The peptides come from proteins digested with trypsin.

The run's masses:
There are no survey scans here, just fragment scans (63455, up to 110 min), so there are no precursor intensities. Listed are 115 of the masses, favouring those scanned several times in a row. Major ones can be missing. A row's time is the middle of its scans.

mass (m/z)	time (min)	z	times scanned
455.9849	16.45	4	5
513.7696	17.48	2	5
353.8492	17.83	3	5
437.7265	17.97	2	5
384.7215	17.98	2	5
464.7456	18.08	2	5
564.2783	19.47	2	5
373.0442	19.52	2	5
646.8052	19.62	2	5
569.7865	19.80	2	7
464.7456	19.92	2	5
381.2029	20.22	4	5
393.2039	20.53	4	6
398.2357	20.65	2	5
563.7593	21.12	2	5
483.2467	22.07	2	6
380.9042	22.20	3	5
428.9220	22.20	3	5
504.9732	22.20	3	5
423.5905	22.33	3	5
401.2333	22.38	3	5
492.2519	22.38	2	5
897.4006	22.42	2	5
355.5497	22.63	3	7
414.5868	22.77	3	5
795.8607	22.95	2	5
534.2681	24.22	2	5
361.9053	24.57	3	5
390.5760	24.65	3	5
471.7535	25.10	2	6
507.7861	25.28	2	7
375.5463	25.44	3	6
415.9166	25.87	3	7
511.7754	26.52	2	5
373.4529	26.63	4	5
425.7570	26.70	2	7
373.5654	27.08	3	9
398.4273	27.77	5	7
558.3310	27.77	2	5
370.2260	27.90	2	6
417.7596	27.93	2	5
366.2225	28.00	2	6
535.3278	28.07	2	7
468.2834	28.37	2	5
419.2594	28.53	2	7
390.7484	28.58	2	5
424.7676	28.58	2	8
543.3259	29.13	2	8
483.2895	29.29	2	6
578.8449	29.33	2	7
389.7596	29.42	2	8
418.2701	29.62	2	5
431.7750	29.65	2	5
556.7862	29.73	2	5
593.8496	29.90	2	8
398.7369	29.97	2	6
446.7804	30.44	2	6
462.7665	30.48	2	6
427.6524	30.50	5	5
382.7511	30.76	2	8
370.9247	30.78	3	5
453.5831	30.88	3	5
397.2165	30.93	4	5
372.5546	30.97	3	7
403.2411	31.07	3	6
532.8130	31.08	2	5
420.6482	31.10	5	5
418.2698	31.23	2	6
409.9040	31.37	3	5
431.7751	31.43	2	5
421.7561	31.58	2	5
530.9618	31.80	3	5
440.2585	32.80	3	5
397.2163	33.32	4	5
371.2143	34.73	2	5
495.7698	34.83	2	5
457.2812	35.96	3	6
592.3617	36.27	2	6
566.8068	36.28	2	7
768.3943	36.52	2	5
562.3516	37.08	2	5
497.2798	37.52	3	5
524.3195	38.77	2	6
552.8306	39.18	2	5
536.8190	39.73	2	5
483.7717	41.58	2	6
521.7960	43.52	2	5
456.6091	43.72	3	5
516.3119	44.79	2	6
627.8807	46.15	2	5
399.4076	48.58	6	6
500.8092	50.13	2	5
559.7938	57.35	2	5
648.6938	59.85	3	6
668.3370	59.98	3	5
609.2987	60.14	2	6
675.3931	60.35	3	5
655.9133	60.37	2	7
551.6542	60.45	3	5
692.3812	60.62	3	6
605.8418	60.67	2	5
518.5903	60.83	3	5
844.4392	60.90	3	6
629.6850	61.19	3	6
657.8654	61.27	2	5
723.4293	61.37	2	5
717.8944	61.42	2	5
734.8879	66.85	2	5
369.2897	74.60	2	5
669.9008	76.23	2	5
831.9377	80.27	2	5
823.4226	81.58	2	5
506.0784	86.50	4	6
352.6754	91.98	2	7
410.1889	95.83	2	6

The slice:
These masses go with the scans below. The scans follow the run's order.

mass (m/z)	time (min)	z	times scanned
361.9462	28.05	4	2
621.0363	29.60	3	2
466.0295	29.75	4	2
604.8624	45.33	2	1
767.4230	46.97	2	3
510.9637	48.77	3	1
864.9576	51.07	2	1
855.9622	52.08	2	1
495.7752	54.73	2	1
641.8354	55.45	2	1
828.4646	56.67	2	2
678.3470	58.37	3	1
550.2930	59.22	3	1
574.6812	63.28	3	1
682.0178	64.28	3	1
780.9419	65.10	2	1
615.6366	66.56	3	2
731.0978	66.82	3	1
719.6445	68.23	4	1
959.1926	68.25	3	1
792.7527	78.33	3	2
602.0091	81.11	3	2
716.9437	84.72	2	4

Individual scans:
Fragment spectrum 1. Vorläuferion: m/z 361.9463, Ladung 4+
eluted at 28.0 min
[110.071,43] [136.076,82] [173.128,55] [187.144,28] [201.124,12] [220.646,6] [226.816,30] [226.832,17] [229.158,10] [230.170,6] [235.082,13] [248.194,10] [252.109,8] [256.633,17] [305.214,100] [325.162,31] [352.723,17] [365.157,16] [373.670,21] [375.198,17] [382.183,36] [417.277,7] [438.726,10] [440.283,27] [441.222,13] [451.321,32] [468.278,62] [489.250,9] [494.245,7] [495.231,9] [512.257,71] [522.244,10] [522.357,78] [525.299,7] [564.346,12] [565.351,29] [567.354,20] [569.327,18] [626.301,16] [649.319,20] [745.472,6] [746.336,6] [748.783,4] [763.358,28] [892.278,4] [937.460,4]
Proposed peptide: [TMTpro]-YTINHAREH, probability 99%
Peak labels: 110.071: immonium H, 136.076: immonium Y, 252.109: int NH, 256.633: y4(2+), 305.214: intact tag, 325.162: y5(2+), 373.670: y6-17(2+), 382.183: y6(2+), 438.726: y7(2+), 440.283: a1, 441.222: y3, 468.278: b1, 489.250: y8(2+), 494.245: y4-18, 495.231: y4-17, 512.257: y4, 569.327: b2, 649.319: y5, 746.336: y6-17, 763.358: y6

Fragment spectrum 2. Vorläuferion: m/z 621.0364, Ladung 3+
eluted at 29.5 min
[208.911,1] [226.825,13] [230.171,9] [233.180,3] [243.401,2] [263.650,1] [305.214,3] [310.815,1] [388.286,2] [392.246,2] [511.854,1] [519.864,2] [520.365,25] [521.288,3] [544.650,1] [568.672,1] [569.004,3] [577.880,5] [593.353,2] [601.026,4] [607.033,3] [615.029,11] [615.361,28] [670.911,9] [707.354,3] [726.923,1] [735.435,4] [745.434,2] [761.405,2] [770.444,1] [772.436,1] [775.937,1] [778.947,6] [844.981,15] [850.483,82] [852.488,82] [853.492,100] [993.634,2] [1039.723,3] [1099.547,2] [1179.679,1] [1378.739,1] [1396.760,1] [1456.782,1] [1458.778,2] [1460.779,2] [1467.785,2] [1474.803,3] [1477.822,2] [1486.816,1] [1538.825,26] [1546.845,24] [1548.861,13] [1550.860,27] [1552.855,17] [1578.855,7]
Proposed peptide: [TMTpro]-SEGEDK[TMTpro]K[TMTpro]R, probability 95%
Peak labels: 305.214: intact tag, 392.246: b1, 511.854: y3-17(2+), 520.365: y3(2+), 521.288: b2, 577.880: y4(2+), 615.029: prec-18(3+), 615.361: prec-17(3+), 670.911: y6(2+), 707.354: b4, 726.923: y7-17(2+), 735.435: y7(2+), 1039.723: y3

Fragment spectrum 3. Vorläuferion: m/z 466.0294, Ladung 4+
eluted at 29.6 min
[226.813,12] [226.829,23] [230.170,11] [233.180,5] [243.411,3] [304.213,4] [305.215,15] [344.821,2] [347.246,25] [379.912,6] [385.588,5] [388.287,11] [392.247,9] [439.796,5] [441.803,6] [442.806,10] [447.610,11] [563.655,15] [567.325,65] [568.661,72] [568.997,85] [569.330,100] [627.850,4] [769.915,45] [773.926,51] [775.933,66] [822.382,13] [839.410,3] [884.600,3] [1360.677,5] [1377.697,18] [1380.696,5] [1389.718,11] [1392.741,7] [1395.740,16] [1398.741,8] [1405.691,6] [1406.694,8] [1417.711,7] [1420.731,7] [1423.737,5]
Proposed peptide: [TMTpro]-SEGEDK[TMTpro]K[TMTpro]R, probability 90%
Peak labels: 304.213: y2(2+), 305.215: intact tag, 347.246: y3(3+), 385.588: y4(3+), 392.247: b1, 447.610: y6(3+), 627.850: b6(2+), 822.382: b5

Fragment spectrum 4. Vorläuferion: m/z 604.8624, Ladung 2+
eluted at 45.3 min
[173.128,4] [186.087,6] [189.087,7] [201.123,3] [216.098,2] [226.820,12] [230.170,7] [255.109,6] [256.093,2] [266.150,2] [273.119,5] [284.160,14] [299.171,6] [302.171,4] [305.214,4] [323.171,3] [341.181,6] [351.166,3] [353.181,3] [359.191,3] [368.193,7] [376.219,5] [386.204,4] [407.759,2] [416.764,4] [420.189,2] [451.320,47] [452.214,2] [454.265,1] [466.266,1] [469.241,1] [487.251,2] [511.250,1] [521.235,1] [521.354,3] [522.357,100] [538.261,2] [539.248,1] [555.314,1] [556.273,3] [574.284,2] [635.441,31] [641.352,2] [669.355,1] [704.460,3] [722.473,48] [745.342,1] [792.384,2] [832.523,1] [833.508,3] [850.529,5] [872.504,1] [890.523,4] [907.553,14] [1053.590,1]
Proposed peptide: TSLGQSIAK[TMTpro], probability 99%
Peak labels: 173.128: int SL-28, 186.087: int GQ, 189.087: b2, 201.123: int SL, 216.098: int QS, 255.109: int GQS-18, 273.119: int GQS, 284.160: b3-18, 299.171: int LGQ, 302.171: b3, 305.214: intact tag, 341.181: b4-18, 359.191: b4, 386.204: int SLGQ, 416.764: y5-18(2+), 451.320: y1, 469.241: b5-18, 487.251: b5, 522.357: y2, 556.273: b6-18, 574.284: b6, 635.441: y3, 669.355: b7-18, 704.460: y4-18, 722.473: y4, 832.523: y5-18, 833.508: y5-17, 850.529: y5, 890.523: y6-17, 907.553: y6

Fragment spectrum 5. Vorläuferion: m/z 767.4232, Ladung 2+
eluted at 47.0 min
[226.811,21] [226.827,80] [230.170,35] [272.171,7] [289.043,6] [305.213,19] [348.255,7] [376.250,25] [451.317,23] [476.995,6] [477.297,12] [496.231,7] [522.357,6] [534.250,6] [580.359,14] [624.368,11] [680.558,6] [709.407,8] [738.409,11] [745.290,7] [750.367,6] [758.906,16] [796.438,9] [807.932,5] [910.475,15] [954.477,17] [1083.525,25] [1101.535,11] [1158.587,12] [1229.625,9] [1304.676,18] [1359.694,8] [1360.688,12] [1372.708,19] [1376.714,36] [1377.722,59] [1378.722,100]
Proposed peptide: [TMTpro]-ATFNSEEK[TMTpro], probability 99%
Peak labels: 305.213: intact tag, 348.255: a1, 376.250: b1, 451.317: y1, 477.297: b2, 580.359: y2, 624.368: b3, 709.407: y3, 738.409: b4, 758.906: prec-17(2+), 796.438: y4, 910.475: y5, 954.477: b6, 1083.525: b7, 1158.587: y7

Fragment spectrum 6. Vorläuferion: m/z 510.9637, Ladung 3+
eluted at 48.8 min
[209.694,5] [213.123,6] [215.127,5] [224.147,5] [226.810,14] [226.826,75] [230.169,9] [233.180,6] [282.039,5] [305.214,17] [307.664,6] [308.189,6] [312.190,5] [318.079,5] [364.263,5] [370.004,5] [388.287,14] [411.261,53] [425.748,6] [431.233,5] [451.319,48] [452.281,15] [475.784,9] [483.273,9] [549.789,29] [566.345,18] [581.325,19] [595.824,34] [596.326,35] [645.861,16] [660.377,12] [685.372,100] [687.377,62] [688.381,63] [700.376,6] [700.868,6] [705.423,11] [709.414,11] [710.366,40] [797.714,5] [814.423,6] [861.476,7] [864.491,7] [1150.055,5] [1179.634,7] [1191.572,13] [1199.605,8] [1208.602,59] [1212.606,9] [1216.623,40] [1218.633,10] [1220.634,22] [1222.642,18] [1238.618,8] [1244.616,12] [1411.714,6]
Proposed peptide: [TMTpro]-FEEVRDK[TMTpro], probability 70% or other, probability 30%
Peak labels: 305.214: intact tag, 411.261: y4(2+), 451.319: y1, 452.281: b1, 475.784: y5(2+), 483.273: b5(2+), 566.345: y2, 581.325: b2, 705.423: y3-17, 710.366: b3

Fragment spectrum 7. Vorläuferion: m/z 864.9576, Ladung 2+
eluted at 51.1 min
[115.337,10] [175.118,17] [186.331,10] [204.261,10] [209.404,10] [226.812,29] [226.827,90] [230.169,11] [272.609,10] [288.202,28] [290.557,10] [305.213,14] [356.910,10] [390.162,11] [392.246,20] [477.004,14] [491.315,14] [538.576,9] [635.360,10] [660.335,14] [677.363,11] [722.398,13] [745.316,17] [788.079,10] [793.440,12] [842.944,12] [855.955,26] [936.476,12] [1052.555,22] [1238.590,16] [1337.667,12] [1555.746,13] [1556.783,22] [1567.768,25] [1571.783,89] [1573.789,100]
Proposed peptide: [TMTpro]-SVSGSATGTPYELR, probability 99%
Peak labels: 175.118: y1, 288.202: y2, 305.213: intact tag, 390.162: int PYE, 392.246: b1, 491.315: b2, 635.360: b4, 660.335: y5-17, 677.363: y5, 722.398: b5, 793.440: b6, 855.955: prec-18(2+), 936.476: y8, 1052.555: b9, 1238.590: y12, 1337.667: y13

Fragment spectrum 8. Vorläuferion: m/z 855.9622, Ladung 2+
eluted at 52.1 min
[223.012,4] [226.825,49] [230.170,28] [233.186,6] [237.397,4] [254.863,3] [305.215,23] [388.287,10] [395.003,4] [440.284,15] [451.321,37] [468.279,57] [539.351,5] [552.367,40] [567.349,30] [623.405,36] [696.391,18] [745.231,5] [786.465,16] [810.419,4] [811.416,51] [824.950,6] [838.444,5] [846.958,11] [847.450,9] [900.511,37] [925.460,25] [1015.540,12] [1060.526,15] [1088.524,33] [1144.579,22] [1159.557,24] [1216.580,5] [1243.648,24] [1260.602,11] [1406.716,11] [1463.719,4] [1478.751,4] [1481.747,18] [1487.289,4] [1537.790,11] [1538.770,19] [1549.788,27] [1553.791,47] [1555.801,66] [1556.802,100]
Proposed peptide: [TMTpro]-YVEDNYATK[TMTpro], probability 99%
Peak labels: 305.215: intact tag, 440.284: a1, 451.321: y1, 468.279: b1, 539.351: a2, 552.367: y2, 567.349: b2, 623.405: y3, 696.391: b3, 786.465: y4, 811.416: b4, 846.958: prec-18(2+), 847.450: prec-17(2+), 900.511: y5, 925.460: b5, 1015.540: y6, 1060.526: a6, 1088.524: b6, 1144.579: y7, 1159.557: b7, 1243.648: y8, 1260.602: b8

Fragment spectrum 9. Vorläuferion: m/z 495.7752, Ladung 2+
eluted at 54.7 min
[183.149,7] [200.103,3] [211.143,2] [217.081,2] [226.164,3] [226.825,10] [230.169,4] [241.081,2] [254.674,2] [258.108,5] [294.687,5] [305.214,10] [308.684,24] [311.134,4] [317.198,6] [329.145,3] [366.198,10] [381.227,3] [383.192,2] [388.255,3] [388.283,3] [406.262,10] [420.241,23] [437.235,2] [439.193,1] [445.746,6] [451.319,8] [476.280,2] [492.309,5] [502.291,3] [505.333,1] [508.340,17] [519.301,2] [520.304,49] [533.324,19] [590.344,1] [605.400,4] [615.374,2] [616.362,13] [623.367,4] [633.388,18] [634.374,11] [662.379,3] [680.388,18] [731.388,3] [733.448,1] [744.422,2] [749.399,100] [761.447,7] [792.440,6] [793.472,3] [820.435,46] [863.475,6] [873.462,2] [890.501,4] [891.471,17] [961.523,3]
Proposed peptide: unidentified

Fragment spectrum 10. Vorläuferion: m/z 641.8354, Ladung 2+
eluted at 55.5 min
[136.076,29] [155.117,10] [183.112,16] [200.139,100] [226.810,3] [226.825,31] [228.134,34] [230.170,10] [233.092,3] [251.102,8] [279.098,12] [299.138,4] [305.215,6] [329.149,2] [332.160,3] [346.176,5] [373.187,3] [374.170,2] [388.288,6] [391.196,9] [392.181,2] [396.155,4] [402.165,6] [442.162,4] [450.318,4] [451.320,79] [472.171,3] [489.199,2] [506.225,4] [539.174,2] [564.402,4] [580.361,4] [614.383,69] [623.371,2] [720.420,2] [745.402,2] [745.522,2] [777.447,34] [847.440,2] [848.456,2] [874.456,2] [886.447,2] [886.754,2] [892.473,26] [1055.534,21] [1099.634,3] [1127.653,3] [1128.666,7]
Proposed peptide: NIYDYYK[TMTpro], probability 98%
Peak labels: 136.076: immonium Y, 200.139: a2, 228.134: b2, 251.102: int YD-28, 279.098: int YD, 305.215: intact tag, 373.187: b3-18, 374.170: b3-17, 391.196: b3, 392.181: int IYD, 442.162: int YDY, 451.320: y1, 489.199: b4-17, 506.225: b4, 614.383: y2, 777.447: y3, 874.456: y4-18, 892.473: y4, 1055.534: y5

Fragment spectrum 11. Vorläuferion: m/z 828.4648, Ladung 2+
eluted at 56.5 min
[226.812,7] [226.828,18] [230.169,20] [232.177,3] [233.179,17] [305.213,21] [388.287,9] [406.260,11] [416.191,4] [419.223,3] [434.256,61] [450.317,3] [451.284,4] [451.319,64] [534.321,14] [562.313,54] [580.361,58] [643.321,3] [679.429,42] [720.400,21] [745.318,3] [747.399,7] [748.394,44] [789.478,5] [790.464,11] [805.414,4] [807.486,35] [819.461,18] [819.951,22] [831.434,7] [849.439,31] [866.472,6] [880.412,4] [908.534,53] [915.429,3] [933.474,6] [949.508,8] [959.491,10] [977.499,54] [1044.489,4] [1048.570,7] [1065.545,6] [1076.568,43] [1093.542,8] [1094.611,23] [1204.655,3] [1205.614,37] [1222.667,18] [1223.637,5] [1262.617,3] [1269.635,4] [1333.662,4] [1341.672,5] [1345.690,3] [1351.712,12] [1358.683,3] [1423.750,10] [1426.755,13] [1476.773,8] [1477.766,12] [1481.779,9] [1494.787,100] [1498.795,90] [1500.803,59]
Proposed peptide: [TMTpro]-EQWTQVEK[TMTpro], probability 99%
Peak labels: 305.213: intact tag, 406.260: a1, 416.191: int QWT, 434.256: b1, 451.319: y1, 534.321: a2, 562.313: b2, 580.361: y2, 679.429: y3, 720.400: a3, 748.394: b3, 789.478: y4-18, 790.464: y4-17, 807.486: y4, 819.461: prec-18(2+), 819.951: prec-17(2+), 831.434: b4-18, 849.439: b4, 908.534: y5, 949.508: a5, 959.491: b5-18, 977.499: b5, 1048.570: a6, 1076.568: b6, 1094.611: y6, 1204.655: y7-18, 1205.614: b7, 1222.667: y7

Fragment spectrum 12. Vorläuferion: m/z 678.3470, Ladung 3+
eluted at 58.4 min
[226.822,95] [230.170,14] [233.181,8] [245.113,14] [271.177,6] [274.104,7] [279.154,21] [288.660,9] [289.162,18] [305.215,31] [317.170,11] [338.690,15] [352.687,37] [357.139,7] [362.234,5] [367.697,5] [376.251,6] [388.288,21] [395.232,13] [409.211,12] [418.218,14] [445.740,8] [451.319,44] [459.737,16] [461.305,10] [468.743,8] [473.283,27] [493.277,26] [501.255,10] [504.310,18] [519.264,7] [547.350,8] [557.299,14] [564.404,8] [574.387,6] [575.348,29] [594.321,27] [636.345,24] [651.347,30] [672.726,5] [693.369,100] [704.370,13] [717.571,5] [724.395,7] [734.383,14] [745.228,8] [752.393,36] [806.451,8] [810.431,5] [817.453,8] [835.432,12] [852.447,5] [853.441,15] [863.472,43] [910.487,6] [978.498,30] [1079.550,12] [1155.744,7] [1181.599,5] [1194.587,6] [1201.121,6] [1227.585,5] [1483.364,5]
Proposed peptide: [TMTpro]-GMTGTTTTDGLGYGQIR, probability 99%
Peak labels: 271.177: y2-17, 274.104: int TDG, 305.215: intact tag, 362.234: b1, 473.283: y4, 493.277: b2, 594.321: b3, 636.345: y5, 651.347: b4, 693.369: y6, 724.395: a5, 734.383: b5-18, 752.393: b5, 806.451: y7, 835.432: b6-18, 853.441: b6, 863.472: y8, 978.498: y9, 1079.550: y10, 1227.585: b10

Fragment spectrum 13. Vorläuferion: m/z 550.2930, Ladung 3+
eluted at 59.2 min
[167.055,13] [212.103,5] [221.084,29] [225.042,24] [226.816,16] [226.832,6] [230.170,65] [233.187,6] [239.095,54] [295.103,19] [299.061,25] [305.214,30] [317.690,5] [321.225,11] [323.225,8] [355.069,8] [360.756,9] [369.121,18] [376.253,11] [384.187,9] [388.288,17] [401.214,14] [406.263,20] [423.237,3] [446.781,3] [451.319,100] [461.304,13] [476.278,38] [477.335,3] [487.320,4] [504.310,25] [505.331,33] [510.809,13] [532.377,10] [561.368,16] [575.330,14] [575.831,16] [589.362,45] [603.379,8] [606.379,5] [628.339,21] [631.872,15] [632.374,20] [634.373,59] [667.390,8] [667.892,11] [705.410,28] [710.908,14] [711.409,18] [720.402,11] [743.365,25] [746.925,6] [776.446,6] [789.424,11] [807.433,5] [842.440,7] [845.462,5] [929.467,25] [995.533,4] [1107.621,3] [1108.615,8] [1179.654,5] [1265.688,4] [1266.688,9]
Proposed peptide: [TMTpro]-GNLMSVDVQPER, probability 99%
Peak labels: 305.214: intact tag, 384.187: y3-17, 401.214: y3, 476.278: b2, 561.368: a3, 589.362: b3, 628.339: y5, 720.402: b4, 743.365: y6, 789.424: b5-18, 807.433: b5, 842.440: y7, 929.467: y8

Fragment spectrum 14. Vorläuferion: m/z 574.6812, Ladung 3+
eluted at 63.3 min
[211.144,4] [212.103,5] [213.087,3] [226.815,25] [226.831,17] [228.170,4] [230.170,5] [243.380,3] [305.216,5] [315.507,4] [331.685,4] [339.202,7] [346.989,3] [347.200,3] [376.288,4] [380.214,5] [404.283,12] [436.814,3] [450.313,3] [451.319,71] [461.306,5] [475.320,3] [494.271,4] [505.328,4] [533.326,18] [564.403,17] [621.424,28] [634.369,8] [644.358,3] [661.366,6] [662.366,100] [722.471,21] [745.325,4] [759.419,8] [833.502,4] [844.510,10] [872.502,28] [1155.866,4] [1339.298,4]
Proposed peptide: [TMTpro]-VEEPLQTGIK[TMTpro], probability 99%
Peak labels: 211.144: int PL, 305.216: intact tag, 339.202: int PLQ, 376.288: a1, 404.283: b1, 451.319: y1, 505.328: a2, 533.326: b2, 564.403: y2, 621.424: y3, 634.369: a3, 644.358: b3-18, 662.366: b3, 722.471: y4, 759.419: b4, 833.502: y5-17, 844.510: a5, 872.502: b5

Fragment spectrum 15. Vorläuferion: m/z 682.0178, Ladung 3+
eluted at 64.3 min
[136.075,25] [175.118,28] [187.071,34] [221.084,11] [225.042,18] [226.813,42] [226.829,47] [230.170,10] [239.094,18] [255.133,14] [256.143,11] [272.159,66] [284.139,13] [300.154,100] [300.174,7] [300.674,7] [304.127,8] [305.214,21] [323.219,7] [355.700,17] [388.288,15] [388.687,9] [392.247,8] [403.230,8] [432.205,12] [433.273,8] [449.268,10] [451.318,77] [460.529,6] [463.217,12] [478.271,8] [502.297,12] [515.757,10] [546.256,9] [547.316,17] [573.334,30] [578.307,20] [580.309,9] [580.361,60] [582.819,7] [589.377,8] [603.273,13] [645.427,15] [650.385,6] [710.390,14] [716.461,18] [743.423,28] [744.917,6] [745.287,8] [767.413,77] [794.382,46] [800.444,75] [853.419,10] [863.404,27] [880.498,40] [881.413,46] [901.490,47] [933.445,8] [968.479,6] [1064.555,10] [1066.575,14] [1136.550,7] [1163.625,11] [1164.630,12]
Proposed peptide: [TMTpro]-SGETDSPWLGHAVLDR, probability 99%
Peak labels: 175.118: y1, 305.214: intact tag, 355.700: y6(2+), 392.247: b1, 403.230: y3, 449.268: b2, 502.297: y4, 573.334: y5, 578.307: b3, 710.390: y6, 767.413: y7, 794.382: b5, 853.419: a6, 863.404: b6-18, 880.498: y8, 881.413: b6, 1066.575: y9, 1163.625: y10, 1164.630: y10 M+1

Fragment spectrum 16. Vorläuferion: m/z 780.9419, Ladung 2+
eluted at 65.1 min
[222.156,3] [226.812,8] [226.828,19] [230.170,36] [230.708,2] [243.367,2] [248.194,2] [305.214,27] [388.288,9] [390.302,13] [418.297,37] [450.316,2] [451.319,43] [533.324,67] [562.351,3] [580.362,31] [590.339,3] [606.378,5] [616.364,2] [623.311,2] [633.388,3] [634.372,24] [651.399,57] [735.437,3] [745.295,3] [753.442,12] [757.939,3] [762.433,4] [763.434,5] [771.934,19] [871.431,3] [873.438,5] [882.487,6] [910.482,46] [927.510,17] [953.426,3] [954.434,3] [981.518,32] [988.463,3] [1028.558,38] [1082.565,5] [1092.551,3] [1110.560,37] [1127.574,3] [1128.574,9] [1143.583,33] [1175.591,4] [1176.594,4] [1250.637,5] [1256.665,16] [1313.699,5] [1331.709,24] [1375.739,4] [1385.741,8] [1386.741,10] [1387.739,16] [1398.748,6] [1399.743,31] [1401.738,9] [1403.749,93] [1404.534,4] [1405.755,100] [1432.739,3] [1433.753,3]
Proposed peptide: [TMTpro]-LDTFEAEK[TMTpro], probability 99%
Peak labels: 305.214: intact tag, 390.302: a1, 418.297: b1, 451.319: y1, 533.324: b2, 562.351: y2-18, 580.362: y2, 606.378: a3, 616.364: b3-18, 633.388: y3-18, 634.372: b3, 651.399: y3, 762.433: y4-18, 763.434: b4-18, 771.934: prec-18(2+), 882.487: a5, 910.482: b5, 927.510: y5, 981.518: b6, 1028.558: y6, 1082.565: a7, 1092.551: b7-18, 1110.560: b7, 1143.583: y7

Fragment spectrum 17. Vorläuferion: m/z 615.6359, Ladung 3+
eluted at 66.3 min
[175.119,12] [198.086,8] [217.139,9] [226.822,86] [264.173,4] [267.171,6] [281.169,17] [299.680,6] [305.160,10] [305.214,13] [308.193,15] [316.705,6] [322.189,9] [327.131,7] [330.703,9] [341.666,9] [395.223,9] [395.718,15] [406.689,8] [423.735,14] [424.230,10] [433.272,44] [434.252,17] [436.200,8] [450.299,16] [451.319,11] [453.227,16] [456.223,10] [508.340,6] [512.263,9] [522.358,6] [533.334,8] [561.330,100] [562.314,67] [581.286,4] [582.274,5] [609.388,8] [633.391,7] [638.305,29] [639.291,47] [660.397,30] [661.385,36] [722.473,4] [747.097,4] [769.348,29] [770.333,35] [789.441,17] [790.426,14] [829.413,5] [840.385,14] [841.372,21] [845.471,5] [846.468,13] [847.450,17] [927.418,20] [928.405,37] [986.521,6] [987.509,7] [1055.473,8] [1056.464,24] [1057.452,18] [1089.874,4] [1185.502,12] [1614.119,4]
Proposed peptide: [TMTpro]-QQVEGASAMGQ[Deamidated]MFR, probability 95%
Peak labels: 175.119: y1, 305.160: y2-17, 305.214: intact tag, 322.189: y2, 433.272: b1, 436.200: y3-17, 453.227: y3, 533.334: a2, 561.330: b2, 582.274: y4, 639.291: y5, 660.397: b3, 770.333: y6, 789.441: b4, 841.372: y7, 846.468: b5, 928.405: y8, 986.521: b7-18, 987.509: b7-17, 1056.464: y10, 1185.502: y11

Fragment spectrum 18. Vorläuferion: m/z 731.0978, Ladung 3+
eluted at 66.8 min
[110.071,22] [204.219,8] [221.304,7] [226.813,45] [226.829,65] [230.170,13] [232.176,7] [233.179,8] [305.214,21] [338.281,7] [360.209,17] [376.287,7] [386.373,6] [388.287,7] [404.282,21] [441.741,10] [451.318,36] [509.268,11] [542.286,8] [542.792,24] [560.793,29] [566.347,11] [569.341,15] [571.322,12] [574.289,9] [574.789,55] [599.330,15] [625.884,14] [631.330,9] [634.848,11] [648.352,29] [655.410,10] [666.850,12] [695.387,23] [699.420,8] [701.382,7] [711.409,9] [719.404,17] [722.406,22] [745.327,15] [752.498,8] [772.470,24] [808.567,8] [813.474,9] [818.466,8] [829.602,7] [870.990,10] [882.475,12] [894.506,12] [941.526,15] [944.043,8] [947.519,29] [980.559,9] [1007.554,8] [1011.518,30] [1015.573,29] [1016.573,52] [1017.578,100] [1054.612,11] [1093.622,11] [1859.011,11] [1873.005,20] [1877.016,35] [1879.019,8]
Proposed peptide: [TMTpro]-VEDGK[TMTpro]IFVEDK[TMTpro], probability 99%
Peak labels: 305.214: intact tag, 376.287: a1, 404.282: b1, 451.318: y1, 566.347: y2, 569.341: b5(2+), 625.884: b6(2+), 648.352: b3, 695.387: y3, 699.420: b7(2+), 772.470: y8(2+), 813.474: b9(2+), 870.990: b10(2+), 894.506: y10(2+), 941.526: y5, 1054.612: y6

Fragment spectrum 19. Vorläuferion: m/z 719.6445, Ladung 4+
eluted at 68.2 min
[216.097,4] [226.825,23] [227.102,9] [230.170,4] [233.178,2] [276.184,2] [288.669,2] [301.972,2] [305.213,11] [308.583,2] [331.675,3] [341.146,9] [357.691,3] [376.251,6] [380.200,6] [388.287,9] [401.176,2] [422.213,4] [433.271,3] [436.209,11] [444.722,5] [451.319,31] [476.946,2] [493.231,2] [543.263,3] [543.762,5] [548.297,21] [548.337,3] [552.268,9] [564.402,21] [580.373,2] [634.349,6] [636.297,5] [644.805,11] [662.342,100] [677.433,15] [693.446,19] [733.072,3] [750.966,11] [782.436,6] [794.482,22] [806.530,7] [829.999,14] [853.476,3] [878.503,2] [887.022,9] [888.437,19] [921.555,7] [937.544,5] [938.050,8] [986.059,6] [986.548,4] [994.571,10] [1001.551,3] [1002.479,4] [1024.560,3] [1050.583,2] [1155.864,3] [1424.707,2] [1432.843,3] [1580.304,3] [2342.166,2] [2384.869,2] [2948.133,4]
Proposed peptide: [TMTpro]-AGDNPENTNASFK[TMTpro]DLEIK[TMTpro], probability 99%
Peak labels: 216.097: int NT, 227.102: int PE, 305.213: intact tag, 341.146: int NPE, 376.251: b1, 401.176: int NTNA, 433.271: b2, 451.319: y1, 548.297: b3, 548.337: int K[TMTpro]D, 564.402: y2, 580.373: int FK[TMTpro], 634.349: a4, 662.342: b4, 677.433: y6(2+), 693.446: y3, 750.966: y7(2+), 782.436: int SFK[TMTpro]D, 794.482: y8(2+), 806.530: y4, 829.999: y9(2+), 878.503: y10-17(2+), 887.022: y10(2+), 888.437: b6, 921.555: y5, 937.544: y11(2+), 938.050: y11(2+) M+1, 986.059: y12-17(2+), 994.571: y12(2+), 1002.479: b7, 1050.583: y13-17(2+)

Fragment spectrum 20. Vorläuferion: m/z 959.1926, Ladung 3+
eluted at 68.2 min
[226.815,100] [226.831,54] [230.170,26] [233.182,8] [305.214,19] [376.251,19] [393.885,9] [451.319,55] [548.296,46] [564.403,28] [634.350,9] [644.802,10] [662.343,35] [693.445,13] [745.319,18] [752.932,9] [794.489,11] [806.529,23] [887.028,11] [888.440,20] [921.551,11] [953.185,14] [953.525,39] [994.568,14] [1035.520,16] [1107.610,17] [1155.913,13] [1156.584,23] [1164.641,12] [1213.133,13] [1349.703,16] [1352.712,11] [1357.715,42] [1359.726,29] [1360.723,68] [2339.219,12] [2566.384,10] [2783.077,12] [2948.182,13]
The same neutral mass as scan 19, at another charge and at about the same time. The peaks in common include that scan's y1, y2, y3, y4, y5, y8(2+), y10(2+) and y12(2+).
Proposed peptide: [TMTpro]-AGDNPENTNASFK[TMTpro]DLEIK[TMTpro], probability 99%
Peak labels: 305.214: intact tag, 376.251: b1, 451.319: y1, 548.296: b3, 564.403: y2, 634.350: a4, 662.343: b4, 693.445: y3, 794.489: y8(2+), 806.529: y4, 887.028: y10(2+), 888.440: b6, 921.551: y5, 953.185: prec-18(3+), 953.525: prec-17(3+), 994.568: y12(2+), 1035.520: b14(2+), 1107.610: y14(2+), 1156.584: b16(2+), 1164.641: y15(2+), 1213.133: b17(2+)

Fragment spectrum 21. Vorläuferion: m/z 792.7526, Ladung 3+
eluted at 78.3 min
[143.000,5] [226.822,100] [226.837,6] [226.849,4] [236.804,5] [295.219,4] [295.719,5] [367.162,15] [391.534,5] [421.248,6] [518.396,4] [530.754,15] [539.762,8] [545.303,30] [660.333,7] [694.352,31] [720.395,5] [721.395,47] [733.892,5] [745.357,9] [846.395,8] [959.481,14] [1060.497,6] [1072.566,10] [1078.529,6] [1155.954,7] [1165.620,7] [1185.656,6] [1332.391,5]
Proposed peptide: [TMTpro]-NM[Oxidation]QPGETLLIIADDPATTR, probability 90%
Peak labels: 545.303: y5, 660.333: y6, 694.352: b3, 846.395: y8, 959.481: y9, 1060.497: b7-18, 1072.566: y10, 1078.529: b7, 1185.656: y11

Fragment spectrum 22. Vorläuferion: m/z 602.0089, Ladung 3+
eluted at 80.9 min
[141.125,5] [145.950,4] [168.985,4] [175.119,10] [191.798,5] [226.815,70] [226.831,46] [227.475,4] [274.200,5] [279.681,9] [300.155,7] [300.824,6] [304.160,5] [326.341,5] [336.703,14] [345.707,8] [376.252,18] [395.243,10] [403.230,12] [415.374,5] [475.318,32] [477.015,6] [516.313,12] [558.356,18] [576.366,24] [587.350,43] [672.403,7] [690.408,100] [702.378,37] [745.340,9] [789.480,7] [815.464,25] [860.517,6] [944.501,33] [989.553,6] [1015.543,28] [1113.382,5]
Proposed peptide: [TMTpro]-AVTNVAELN[Deamidated]ALVER, probability 99%
Peak labels: 175.119: y1, 300.155: int VAE, 304.160: y2, 376.252: b1, 403.230: y3, 475.318: b2, 516.313: y4, 558.356: b3-18, 576.366: b3, 587.350: y5, 672.403: b4-18, 690.408: b4, 702.378: y6, 789.480: b5, 815.464: y7, 860.517: b6, 944.501: y8, 989.553: b7, 1015.543: y9

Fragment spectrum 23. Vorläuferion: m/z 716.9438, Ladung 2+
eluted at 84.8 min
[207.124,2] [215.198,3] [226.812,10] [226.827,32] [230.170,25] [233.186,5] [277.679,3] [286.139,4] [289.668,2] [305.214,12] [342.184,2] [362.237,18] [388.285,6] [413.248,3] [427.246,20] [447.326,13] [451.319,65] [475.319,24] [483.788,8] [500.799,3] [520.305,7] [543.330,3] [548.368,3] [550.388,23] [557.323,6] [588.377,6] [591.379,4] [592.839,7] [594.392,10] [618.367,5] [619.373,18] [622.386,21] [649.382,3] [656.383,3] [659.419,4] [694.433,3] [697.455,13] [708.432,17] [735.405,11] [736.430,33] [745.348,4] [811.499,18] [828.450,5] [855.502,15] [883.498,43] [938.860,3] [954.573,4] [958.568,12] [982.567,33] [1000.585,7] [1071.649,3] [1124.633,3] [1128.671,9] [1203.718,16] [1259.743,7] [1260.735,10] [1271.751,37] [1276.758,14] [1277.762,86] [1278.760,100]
Proposed peptide: [TMTpro]-GLFNFVK[TMTpro], probability 99%
Peak labels: 305.214: intact tag, 362.237: b1, 447.326: a2, 451.319: y1, 475.319: b2, 550.388: y2, 594.392: a3, 622.386: b3, 697.455: y3, 708.432: prec-17(2+), 736.430: b4, 811.499: y4, 855.502: a5, 883.498: b5, 954.573: a6, 958.568: y5, 982.567: b6, 1071.649: y6

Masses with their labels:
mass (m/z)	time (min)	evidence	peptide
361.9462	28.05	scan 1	[TMTpro]-YTINHAREH
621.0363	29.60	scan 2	[TMTpro]-SEGEDK[TMTpro]K[TMTpro]R
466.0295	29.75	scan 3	[TMTpro]-SEGEDK[TMTpro]K[TMTpro]R
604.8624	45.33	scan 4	TSLGQSIAK[TMTpro]
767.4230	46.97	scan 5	[TMTpro]-ATFNSEEK[TMTpro]
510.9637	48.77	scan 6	[TMTpro]-FEEVRDK[TMTpro] (uncertain)
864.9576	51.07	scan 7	[TMTpro]-SVSGSATGTPYELR
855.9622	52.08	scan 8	[TMTpro]-YVEDNYATK[TMTpro]
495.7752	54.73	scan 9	no label
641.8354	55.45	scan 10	NIYDYYK[TMTpro]
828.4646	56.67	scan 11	[TMTpro]-EQWTQVEK[TMTpro]
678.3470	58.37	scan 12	[TMTpro]-GMTGTTTTDGLGYGQIR
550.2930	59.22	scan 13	[TMTpro]-GNLMSVDVQPER
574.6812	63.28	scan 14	[TMTpro]-VEEPLQTGIK[TMTpro]
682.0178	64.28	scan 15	[TMTpro]-SGETDSPWLGHAVLDR
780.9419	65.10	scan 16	[TMTpro]-LDTFEAEK[TMTpro]
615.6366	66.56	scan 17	[TMTpro]-QQVEGASAMGQ[Deamidated]MFR
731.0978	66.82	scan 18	[TMTpro]-VEDGK[TMTpro]IFVEDK[TMTpro]
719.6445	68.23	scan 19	[TMTpro]-AGDNPENTNASFK[TMTpro]DLEIK[TMTpro]
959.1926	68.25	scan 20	[TMTpro]-AGDNPENTNASFK[TMTpro]DLEIK[TMTpro]
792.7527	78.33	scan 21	[TMTpro]-NM[Oxidation]QPGETLLIIADDPATTR
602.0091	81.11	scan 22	[TMTpro]-AVTNVAELN[Deamidated]ALVER
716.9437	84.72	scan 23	[TMTpro]-GLFNFVK[TMTpro]